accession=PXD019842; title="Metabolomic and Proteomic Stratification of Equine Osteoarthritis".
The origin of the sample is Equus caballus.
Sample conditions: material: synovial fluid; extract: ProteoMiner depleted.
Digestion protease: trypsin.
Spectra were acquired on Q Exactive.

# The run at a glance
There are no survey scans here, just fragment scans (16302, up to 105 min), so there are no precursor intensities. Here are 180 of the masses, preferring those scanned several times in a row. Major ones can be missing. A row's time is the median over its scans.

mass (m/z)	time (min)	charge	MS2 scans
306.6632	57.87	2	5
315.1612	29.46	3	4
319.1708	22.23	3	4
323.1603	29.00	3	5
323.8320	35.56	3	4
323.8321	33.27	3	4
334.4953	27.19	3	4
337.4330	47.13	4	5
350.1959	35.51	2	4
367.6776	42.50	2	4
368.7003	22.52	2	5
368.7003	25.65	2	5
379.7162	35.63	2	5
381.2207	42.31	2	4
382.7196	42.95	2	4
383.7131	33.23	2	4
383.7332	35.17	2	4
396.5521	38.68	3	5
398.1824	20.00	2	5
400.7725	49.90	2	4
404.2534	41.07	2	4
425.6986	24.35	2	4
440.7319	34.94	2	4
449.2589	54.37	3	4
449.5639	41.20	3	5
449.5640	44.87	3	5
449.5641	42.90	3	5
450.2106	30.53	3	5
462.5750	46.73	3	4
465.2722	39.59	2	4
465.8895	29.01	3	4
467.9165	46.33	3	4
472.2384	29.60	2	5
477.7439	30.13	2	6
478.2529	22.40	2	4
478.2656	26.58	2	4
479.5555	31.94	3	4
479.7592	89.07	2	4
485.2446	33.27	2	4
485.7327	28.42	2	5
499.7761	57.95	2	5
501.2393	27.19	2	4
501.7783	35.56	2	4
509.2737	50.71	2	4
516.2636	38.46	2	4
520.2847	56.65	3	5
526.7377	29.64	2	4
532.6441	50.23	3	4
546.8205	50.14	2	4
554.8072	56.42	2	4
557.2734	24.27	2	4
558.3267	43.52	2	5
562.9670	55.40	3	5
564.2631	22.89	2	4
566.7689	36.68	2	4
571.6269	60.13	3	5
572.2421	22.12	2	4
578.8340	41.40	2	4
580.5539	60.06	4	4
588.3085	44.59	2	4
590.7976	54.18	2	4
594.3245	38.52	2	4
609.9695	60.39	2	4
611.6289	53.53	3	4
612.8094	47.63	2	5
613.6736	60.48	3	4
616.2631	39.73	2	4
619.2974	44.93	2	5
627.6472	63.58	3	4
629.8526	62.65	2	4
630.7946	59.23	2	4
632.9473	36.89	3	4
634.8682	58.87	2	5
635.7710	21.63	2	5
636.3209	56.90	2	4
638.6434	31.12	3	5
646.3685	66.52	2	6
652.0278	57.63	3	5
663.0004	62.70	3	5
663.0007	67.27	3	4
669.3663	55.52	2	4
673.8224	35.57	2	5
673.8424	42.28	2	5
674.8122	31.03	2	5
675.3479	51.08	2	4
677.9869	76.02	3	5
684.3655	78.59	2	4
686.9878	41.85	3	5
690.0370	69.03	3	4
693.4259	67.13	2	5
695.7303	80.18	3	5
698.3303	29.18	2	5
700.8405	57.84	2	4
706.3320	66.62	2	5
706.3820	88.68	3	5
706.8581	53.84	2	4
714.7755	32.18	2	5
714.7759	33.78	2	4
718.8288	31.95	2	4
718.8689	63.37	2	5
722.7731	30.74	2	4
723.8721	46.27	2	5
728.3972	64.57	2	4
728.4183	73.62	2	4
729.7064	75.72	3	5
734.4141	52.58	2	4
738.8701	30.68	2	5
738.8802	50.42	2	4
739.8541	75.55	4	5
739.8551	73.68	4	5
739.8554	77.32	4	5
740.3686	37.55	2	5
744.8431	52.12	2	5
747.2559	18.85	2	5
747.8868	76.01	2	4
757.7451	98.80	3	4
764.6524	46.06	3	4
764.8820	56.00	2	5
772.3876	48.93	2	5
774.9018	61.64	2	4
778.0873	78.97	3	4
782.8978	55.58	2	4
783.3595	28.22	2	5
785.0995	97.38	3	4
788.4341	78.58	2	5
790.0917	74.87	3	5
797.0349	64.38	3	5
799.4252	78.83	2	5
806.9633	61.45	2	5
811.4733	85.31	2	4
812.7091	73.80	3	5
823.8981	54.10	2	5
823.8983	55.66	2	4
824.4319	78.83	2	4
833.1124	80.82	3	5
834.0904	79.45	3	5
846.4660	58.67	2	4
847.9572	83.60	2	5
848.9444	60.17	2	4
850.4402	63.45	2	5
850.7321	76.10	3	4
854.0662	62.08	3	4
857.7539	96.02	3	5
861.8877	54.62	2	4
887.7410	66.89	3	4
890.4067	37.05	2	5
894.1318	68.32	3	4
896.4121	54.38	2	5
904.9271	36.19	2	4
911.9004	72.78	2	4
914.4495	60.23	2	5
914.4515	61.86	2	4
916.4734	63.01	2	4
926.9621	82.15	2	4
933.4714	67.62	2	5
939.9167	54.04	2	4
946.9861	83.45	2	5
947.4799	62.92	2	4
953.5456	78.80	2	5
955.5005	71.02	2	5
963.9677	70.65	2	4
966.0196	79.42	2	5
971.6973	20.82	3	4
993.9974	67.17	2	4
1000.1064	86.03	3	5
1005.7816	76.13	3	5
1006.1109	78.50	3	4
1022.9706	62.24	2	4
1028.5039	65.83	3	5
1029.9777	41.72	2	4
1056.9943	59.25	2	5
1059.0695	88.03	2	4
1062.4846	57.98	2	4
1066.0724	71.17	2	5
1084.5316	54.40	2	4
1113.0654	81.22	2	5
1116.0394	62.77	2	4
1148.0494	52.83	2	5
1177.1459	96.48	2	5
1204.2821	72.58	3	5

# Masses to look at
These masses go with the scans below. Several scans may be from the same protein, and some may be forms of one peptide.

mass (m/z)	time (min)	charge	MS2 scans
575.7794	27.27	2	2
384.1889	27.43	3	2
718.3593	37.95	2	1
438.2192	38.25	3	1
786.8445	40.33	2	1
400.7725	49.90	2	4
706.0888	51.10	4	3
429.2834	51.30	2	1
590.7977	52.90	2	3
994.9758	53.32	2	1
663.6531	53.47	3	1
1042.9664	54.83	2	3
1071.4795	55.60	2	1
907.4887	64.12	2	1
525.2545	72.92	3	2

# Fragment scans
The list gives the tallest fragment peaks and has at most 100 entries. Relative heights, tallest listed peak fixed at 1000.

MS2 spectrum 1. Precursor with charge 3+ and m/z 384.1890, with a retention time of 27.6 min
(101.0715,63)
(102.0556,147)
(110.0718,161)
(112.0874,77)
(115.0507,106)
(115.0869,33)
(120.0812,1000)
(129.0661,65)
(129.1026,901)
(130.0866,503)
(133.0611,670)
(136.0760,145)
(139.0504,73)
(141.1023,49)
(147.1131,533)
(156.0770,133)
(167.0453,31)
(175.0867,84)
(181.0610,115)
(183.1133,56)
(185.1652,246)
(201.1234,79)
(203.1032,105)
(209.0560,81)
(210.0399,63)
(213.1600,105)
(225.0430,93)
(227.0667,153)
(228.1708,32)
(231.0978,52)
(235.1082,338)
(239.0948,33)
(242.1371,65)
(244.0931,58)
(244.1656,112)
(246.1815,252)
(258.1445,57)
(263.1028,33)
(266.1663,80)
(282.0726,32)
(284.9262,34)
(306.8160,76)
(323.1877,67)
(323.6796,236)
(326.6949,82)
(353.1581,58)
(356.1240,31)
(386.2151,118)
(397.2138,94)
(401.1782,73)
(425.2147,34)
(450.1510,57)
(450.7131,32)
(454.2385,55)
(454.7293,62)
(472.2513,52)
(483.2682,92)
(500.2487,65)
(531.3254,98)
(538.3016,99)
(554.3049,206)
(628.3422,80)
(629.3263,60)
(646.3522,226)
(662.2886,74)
Suggested sequence: DQDFNREVK
Certainty: 99%
Identified fragments:
120.08: imm(F)
129.10: y1-H2O
147.11: y1
130.09: y1-NH3
246.18: y2
227.07: b2-NH3
102.06: imm(E)
531.33: y4
266.17: y4++
628.34: y5-NH3
112.09: imm(R-NH3)
323.19: y5++
101.07: imm(Q)
244.09: b2
454.24: y7++
228.17: y2-H2O

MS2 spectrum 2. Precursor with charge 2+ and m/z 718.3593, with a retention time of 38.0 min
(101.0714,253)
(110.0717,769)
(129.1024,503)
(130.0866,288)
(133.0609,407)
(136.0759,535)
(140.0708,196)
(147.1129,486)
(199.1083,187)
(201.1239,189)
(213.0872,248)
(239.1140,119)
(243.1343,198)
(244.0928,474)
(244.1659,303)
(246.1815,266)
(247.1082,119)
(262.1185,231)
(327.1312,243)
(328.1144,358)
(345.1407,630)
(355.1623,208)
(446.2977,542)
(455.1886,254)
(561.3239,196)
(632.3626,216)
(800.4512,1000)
Suggested sequence: QTDQYPAAN(+0.98)SLVK
Certainty: 99%
Identified fragments:
800.45: y8
345.14: b3
446.30: y4
136.08: imm(Y)
129.10: y1-H2O
147.11: y1
244.09: DQ internal
328.11: b3-NH3
130.09: y1-NH3
246.18: y2
455.19: b4-H2O
101.07: a1
213.09: b2-NH3
327.13: b3-H2O
632.36: y6
355.16: PAAN(+0.98) internal
561.32: y5
201.12: SL internal

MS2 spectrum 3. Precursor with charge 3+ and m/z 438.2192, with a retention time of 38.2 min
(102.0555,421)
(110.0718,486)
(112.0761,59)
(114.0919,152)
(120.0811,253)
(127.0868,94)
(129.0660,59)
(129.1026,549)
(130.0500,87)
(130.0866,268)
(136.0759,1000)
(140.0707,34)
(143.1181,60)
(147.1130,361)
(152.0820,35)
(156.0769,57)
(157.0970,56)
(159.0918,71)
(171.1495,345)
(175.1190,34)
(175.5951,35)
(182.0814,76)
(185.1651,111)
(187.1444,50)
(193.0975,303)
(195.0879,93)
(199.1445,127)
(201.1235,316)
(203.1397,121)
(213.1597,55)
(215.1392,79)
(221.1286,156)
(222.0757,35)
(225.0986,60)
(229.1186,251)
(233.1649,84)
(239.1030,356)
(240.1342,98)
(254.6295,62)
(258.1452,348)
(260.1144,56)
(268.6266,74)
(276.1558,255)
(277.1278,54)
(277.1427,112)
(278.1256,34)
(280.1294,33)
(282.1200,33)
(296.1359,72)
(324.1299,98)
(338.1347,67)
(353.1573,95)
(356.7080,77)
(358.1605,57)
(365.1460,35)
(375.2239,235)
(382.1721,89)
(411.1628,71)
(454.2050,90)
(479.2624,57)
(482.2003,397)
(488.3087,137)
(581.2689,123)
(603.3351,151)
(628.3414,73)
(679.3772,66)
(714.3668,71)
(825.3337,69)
Suggested sequence: ASHGEVEDLVEK
Certainty: 99%
Identified fragments:
129.10: y1-H2O
110.07: imm(H)
102.06: imm(E)
482.20: b5
147.11: y1
258.15: y2-H2O
130.09: y1-NH3
276.16: y2
375.22: y3
603.34: y5
488.31: y4
581.27: b6
324.13: HGE internal
353.16: b4
454.21: a5
296.14: b3
714.37: y6-H2O
411.16: SHGE internal
825.33: b8
358.16: EVE internal
278.13: b3-H2O
282.12: SHG internal

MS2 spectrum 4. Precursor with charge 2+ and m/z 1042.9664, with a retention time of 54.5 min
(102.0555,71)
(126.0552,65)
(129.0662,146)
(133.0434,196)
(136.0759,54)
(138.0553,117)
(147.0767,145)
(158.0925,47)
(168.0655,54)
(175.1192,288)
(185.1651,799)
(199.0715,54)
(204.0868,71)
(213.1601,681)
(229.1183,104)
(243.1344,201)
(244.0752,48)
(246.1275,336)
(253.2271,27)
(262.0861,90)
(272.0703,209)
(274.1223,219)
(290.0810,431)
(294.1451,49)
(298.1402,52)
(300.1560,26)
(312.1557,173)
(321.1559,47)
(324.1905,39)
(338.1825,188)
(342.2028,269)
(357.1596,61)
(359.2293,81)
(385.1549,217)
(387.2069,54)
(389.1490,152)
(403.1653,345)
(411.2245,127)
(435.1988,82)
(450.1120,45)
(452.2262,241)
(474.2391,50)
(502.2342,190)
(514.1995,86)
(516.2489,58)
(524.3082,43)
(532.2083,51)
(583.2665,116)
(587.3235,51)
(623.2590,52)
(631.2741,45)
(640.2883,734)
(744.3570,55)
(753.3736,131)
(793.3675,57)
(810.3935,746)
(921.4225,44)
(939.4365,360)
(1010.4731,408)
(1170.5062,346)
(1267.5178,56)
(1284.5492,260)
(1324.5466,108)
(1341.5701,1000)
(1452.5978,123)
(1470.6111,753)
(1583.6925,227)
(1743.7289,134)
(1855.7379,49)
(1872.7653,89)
Suggested sequence: LVEC(+57.02)LEGNC(+57.02)AEGLGMNYR
Certainty: 99%
Identified fragments:
1341.57: y12
185.17: a2
1470.61: y13
810.39: y7
640.29: y5
213.16: b2
290.08: EC(+57.02) internal
1010.47: y9
939.44: y8
1170.51: y10
403.17: EC(+57.02)L internal
246.13: C(+57.02)L-CO internal
175.12: y1
342.20: b3
1284.55: y11
452.23: y3
1583.69: y14
274.12: C(+57.02)L internal
385.15: EC(+57.02)L-H2O internal
272.07: EC(+57.02)-H2O internal
243.13: LE internal
133.04: imm(C(cam))
502.23: b4
338.18: y2
389.15: VEC(+57.02) internal
1743.73: y15
753.37: y6
1452.60: y13-H2O
583.27: y4
1324.55: y12-NH3
229.12: VE internal
262.09: EC(+57.02)-CO internal
1872.77: y16
435.20: y3-NH3
102.06: imm(E)
793.37: y7-NH3
1267.52: y11-NH3
744.36: b6
136.08: imm(Y)
623.26: y5-NH3
532.21: EC(+57.02)LE internal
474.24: a4
1855.74: y16-NH3
158.09: y1-NH3
321.16: y2-NH3
921.42: y8-H2O
324.19: b3-H2O
300.16: LEG internal

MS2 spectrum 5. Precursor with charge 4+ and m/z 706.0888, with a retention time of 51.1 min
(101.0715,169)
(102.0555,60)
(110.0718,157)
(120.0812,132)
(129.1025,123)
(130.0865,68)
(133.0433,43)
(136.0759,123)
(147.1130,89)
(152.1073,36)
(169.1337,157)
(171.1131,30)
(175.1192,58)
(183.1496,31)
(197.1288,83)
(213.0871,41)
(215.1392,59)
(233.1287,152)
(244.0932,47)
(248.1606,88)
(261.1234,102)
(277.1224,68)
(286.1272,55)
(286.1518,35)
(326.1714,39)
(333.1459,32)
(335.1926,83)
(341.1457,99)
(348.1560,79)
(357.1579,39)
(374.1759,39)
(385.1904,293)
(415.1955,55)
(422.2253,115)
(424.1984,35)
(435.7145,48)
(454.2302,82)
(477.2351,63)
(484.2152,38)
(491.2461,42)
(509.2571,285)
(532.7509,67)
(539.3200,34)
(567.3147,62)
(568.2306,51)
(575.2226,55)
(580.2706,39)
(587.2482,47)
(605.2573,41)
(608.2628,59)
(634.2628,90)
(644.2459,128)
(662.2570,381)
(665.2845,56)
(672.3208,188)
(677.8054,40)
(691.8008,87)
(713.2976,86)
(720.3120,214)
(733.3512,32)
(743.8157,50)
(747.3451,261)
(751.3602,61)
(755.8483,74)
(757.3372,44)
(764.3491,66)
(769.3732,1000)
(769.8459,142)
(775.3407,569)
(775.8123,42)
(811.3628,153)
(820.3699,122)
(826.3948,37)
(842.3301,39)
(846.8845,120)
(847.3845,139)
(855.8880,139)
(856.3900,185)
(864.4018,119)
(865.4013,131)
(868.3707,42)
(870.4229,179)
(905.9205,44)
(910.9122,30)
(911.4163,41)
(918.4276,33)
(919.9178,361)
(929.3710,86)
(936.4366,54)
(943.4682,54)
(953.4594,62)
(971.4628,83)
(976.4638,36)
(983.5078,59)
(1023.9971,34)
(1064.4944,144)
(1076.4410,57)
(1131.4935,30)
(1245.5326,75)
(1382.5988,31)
Suggested sequence: REEC(+57.02)SIPVC(+57.02)GGHGVTAQLTPYSSSTK
Certainty: 99%
Identified fragments:
769.37: y7
775.34: b6
662.26: b5
919.92: b17++
385.19: y7++
509.26: y5
747.35: a6
720.31: b13++
672.32: y6
856.39: b16++ iso1
870.42: y8
101.07: imm(Q)
110.07: imm(H)
169.13: PV-CO internal
811.36: b15-H2O++
233.13: PY-CO internal
769.85: b14++
847.38: b16-H2O++ iso1
855.89: b16++
644.25: b5-H2O
129.10: y1-H2O
136.08: imm(Y)
820.37: b15++
846.88: b16-H2O++
422.23: y4
261.12: PY internal
634.26: a5
147.11: y1
248.16: y2
691.80: b12++
971.46: b8
197.13: PV internal
335.19: y3
348.16: PYS internal
1245.53: b11
130.09: y1-NH3
953.46: b8-H2O
751.36: y7-H2O
102.06: imm(E)
983.51: y9
215.14: LT internal
608.26: PVC(+57.02)GGH internal
415.20: b3
575.22: b4
943.47: a8
435.71: y8++
757.34: b6-H2O
133.04: imm(C(cam))
491.25: y5-H2O
911.42: b17-H2O++ iso1
357.16: PVC(+57.02) internal
976.46: b18++
286.15: b2
1024.00: y20++
1382.60: b12
910.91: b17-H2O++
1131.49: b9

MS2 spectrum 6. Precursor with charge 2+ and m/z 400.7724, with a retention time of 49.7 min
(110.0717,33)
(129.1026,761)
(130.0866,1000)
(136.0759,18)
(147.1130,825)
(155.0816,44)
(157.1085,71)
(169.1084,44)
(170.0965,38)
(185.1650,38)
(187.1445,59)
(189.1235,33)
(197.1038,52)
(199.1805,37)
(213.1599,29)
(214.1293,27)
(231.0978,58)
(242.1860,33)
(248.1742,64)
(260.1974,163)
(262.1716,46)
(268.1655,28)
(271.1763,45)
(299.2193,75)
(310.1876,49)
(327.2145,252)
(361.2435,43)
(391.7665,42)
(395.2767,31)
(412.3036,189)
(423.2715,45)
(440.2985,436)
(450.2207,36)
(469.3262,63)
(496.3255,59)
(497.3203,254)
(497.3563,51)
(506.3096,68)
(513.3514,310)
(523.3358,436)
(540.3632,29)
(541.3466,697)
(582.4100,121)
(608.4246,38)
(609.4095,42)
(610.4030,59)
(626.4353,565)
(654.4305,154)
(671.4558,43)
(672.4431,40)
Suggested sequence: RGILTLK
Certainty: 99%
Identified fragments:
130.09: y1-NH3
147.11: y1
129.10: y1-H2O
541.35: b5
626.44: a6
440.30: b4
523.34: b5-H2O
513.35: a5
327.21: b3
412.30: a4
260.20: y2
654.43: b6
299.22: a3
197.10: b2-NH3
310.19: b3-NH3
262.17: b5-H2O++
423.27: b4-NH3
271.18: b5++
361.24: y3
391.77: precursor-H2O++
242.19: y2-H2O
214.13: b2

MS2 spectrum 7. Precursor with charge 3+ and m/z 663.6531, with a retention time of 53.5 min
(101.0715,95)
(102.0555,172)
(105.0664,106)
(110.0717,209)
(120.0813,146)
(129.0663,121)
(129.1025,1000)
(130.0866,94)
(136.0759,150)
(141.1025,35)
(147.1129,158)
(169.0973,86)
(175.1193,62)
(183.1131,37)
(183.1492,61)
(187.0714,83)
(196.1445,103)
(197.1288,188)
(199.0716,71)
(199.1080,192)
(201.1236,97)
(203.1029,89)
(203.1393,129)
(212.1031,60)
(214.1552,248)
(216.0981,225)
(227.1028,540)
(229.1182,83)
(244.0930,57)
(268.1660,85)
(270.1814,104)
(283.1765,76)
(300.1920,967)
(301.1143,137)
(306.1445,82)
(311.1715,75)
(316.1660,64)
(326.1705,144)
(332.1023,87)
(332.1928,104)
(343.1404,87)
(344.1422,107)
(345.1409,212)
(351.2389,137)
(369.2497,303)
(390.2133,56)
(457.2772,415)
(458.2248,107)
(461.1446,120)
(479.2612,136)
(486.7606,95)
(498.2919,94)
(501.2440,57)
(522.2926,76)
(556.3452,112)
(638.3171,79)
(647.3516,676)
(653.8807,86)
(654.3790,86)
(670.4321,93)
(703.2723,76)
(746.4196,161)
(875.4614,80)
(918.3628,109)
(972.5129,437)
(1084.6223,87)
Suggested sequence: SQELC(+57.02)GNEVPEVPAFGQK
Certainty: 99%
Identified fragments:
129.10: y1-H2O
647.35: y6
972.51: y9
216.10: b2
345.14: b3
102.06: imm(E)
746.42: y7
147.11: y1
120.08: imm(F)
326.17: EVP internal
301.11: GNE internal
479.26: y4
461.14: C(+57.02)GNE internal
918.36: b8
458.22: b4
332.19: y3
101.07: imm(Q)
486.76: y9++
130.09: y1-NH3
332.10: C(+57.02)GN internal
268.17: VPA internal
875.46: y8
199.07: b2-NH3
316.17: PAF internal
501.24: PAFGQ internal

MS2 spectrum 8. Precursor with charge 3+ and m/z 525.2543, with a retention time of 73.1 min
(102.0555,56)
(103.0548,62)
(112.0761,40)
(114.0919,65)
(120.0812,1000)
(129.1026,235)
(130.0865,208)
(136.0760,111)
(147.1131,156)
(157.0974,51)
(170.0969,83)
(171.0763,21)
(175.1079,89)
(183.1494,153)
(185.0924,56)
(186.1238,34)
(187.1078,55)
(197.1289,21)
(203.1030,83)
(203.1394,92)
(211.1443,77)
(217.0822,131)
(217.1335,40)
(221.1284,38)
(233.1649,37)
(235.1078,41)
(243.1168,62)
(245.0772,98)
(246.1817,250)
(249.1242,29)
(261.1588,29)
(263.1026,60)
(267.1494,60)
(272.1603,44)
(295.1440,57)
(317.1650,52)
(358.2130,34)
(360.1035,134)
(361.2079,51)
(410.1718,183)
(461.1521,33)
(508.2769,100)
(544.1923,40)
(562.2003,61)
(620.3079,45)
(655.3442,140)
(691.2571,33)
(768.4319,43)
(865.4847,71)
Suggested sequence: TTDEDFPLFFDVK
Certainty: 99%
Identified fragments:
120.08: imm(F)
246.18: y2
129.10: y1-H2O
130.09: y1-NH3
410.17: FFD internal
147.11: y1
183.15: PL-CO internal
655.34: y5
360.10: DED internal
217.08: TD internal
508.28: y4
245.08: DE internal
175.11: a2
203.10: b2
211.14: PL internal
865.48: y7
562.20: b5
263.10: DF internal
267.15: FF-CO internal
295.14: FF internal
102.06: imm(E)
185.09: b2-H2O
361.21: y3
620.31: y10-NH3++
768.43: y6
235.11: DF-CO internal
544.19: b5-H2O
233.16: LF-CO internal
358.21: FPL internal
461.15: TDED internal
691.26: b6-H2O
261.16: LF internal

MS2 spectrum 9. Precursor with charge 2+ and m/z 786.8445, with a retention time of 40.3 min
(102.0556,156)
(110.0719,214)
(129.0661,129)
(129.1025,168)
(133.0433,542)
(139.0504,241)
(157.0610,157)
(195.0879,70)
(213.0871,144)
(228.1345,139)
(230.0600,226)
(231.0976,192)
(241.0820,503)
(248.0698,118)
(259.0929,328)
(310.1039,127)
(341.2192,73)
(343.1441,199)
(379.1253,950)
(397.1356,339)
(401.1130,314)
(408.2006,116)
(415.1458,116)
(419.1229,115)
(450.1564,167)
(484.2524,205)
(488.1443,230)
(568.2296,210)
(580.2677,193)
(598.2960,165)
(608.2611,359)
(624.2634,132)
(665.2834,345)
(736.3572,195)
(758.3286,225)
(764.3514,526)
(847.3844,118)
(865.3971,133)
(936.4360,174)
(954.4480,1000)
Suggested sequence: EEC(+57.02)SIPVC(+57.02)GGHGVTA
Certainty: 90%
Identified fragments:
954.45: y10
133.04: imm(C(cam))
241.08: b2-H2O
608.26: PVC(+57.02)GGH internal
259.09: b2
401.11: b3-H2O
488.14: b4-H2O
758.33: y8
110.07: imm(H)
484.25: y5
231.10: a2
936.44: y10-H2O
598.30: y7
102.06: a1
419.12: b3

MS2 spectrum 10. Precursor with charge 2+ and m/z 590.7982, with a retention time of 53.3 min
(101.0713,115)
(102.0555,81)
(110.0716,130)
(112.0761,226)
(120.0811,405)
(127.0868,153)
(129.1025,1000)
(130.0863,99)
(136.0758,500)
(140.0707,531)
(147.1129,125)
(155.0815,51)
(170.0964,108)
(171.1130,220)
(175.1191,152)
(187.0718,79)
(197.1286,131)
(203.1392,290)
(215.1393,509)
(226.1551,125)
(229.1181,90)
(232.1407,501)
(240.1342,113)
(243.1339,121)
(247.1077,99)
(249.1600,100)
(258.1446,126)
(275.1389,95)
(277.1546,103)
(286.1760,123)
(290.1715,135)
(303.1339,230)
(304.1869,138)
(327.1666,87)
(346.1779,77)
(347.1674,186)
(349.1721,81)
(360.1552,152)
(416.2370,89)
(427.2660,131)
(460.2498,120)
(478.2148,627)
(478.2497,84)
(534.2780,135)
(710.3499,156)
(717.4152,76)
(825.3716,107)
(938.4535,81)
Suggested sequence: ELLDSYIDGR
Certainty: 99%
Identified fragments:
215.14: a2
232.14: y2
136.08: imm(Y)
347.17: y3
710.35: y6
175.12: y1
243.13: b2
460.25: y4
825.37: y7
102.06: a1
938.45: y8

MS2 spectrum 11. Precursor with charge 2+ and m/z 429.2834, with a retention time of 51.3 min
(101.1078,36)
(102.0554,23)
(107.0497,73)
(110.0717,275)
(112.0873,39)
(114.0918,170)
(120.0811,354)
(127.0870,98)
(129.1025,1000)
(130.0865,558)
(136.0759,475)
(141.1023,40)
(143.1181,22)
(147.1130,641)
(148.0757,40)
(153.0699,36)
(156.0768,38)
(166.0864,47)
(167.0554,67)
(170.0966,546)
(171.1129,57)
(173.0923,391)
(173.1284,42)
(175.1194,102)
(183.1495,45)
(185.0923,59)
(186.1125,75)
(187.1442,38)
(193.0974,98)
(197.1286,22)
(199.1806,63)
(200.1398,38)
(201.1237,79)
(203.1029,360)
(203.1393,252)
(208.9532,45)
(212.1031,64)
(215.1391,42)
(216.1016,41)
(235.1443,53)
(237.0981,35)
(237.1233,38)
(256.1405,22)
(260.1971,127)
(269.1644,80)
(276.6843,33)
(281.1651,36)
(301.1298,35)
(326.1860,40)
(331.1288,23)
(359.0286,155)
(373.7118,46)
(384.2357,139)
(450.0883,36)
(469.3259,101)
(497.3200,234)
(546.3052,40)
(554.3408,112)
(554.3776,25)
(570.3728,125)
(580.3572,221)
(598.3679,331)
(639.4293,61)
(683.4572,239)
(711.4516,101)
Suggested sequence: (+57.02)-RGILTLK
Certainty: 25%
Identified fragments:
129.10: y1-H2O
147.11: y1
130.09: y1-NH3
598.37: b5
683.46: a6
497.32: b4
580.36: b5-H2O
384.24: b3
260.20: y2
570.37: a5
711.45: b6
469.33: a4
112.09: imm(R-NH3)
101.11: imm(K)

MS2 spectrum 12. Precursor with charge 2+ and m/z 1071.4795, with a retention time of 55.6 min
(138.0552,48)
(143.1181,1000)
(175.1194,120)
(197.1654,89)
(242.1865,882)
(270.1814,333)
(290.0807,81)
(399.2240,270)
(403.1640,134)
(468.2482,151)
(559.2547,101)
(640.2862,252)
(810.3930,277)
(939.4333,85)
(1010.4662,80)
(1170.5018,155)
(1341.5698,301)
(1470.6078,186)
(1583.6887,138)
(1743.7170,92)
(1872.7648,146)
Relative to scan 4, this peptide measures about 57.03 Da heavier. The peaks in common include scan 4's y8, y9, y10, y12, y13, y14, y15 and y16. Moved by the same mass: that scan's b2 to 270.18, b3 to 399.22, b4 to 559.25.
Suggested sequence: (+57.02)-LVEC(+57.02)LEGNC(+57.02)AEGLGMNYR
Certainty: 70%
Identified fragments:
143.12: a1
242.19: a2
270.18: b2
1341.57: y12
810.39: y7
399.22: b3
640.29: y5
1470.61: y13
1170.50: y10
1872.76: y16
1583.69: y14
403.16: EC(+57.02)L internal
175.12: y1
559.25: b4
1743.72: y15
939.43: y8
290.08: EC(+57.02) internal
1010.47: y9

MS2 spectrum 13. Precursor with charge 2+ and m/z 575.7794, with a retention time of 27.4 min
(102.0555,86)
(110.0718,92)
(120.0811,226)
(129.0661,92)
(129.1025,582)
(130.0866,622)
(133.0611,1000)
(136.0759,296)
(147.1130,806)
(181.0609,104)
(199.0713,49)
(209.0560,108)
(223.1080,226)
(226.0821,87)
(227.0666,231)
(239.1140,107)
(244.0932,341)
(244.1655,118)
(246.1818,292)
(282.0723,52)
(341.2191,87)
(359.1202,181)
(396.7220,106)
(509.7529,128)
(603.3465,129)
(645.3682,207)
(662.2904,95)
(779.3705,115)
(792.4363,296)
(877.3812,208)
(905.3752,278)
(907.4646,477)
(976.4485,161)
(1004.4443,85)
The same neutral mass as scan 1, at another charge and at about the same time. The peaks in common include scan 1's b2, y1 and y2.
Suggested sequence: DQDFNREVK
Certainty: 99%
Identified fragments:
147.11: y1
130.09: y1-NH3
129.10: y1-H2O
907.46: y7
244.09: b2
792.44: y6
246.18: y2
905.38: b7
227.07: b2-NH3
120.08: imm(F)
877.38: a7
645.37: y5
359.12: b3
976.45: a8
509.75: y8-NH3++
396.72: y6++
226.08: b2-H2O
102.06: imm(E)
1004.44: b8

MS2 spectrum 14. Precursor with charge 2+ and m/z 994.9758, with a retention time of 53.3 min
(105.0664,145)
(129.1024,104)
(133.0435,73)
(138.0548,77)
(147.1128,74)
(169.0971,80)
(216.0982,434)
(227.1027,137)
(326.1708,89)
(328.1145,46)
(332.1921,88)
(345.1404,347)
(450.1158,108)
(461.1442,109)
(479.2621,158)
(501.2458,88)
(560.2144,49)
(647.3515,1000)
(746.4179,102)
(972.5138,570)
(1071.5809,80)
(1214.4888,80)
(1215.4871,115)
Same neutral mass as scan 7, in a different charge state and at about the same time. Shared peaks include scan 7's b2, b3, y1, y3, y4, y6, y7 and y9.
Suggested sequence: SQELC(+57.02)GNEVPEVPAFGQK
Certainty: 99%
Identified fragments:
647.35: y6
972.51: y9
216.10: b2
345.14: b3
479.26: y4
227.10: PE internal
461.14: C(+57.02)GNE internal
129.10: y1-H2O
746.42: y7
326.17: EVP internal
332.19: y3
501.25: PAFGQ internal
169.10: PA internal
1071.58: y10
147.11: y1
133.04: imm(C(cam))
328.11: b3-NH3

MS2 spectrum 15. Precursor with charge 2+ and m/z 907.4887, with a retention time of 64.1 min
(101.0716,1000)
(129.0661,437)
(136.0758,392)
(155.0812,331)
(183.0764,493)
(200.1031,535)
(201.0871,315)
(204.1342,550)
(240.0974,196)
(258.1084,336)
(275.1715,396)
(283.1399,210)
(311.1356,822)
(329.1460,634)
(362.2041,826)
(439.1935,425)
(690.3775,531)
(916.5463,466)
Suggested sequence: EAQAGAEQLLLSAAVSAGK
Certainty: 90%
Identified fragments:
101.07: imm(Q)
362.20: y4
311.14: b3-H2O
329.15: b3
204.13: y2
200.10: AQ internal
690.38: y8
183.08: b2-H2O
916.55: y10
129.07: AG internal
439.19: b5-H2O
275.17: y3
258.11: EQ internal
201.09: b2
240.10: EQ-H2O internal

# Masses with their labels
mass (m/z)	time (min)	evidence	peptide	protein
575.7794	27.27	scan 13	DQDFNREVK	Prothrombin (F7BFJ1)
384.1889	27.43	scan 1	DQDFNREVK	Prothrombin (F7BFJ1)
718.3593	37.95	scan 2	QTDQYPAAN(+0.98)SLVK	ADIB
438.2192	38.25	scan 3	ASHGEVEDLVEK	LGALS3BP
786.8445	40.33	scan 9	EEC(+57.02)SIPVC(+57.02)GGHGVTA	Prothrombin (F7BFJ1)
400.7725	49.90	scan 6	RGILTLK	ACTB
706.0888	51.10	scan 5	REEC(+57.02)SIPVC(+57.02)GGHGVTAQLTPYSSSTK	Prothrombin (F7BFJ1)
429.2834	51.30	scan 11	(+57.02)-RGILTLK (only a guess)	ACTB, if the peptide is right
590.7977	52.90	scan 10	ELLDSYIDGR	Prothrombin (F7BFJ1)
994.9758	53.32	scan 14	SQELC(+57.02)GNEVPEVPAFGQK	Pregnancy zone protein (F6REX3)
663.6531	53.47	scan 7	SQELC(+57.02)GNEVPEVPAFGQK	Pregnancy zone protein (F6REX3)
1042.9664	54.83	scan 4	LVEC(+57.02)LEGNC(+57.02)AEGLGMNYR	Prothrombin (F7BFJ1)
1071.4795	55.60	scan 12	(+57.02)-LVEC(+57.02)LEGNC(+57.02)AEGLGMNYR (uncertain)	Prothrombin (F7BFJ1), if the peptide is right
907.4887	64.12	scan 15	EAQAGAEQLLLSAAVSAGK	CHI3L1
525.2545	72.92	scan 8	TTDEDFPLFFDVK	Prothrombin (F7BFJ1)

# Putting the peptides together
- Scans 1, 4, 5, 8, 9, 10 and 13: 6 peptides of Prothrombin (F2, F7BFJ1). These scans cover residues 101-118, 179-204, 248-256, 315-327 and 354-363 of its 622 residues. Scan 12 may belong here too.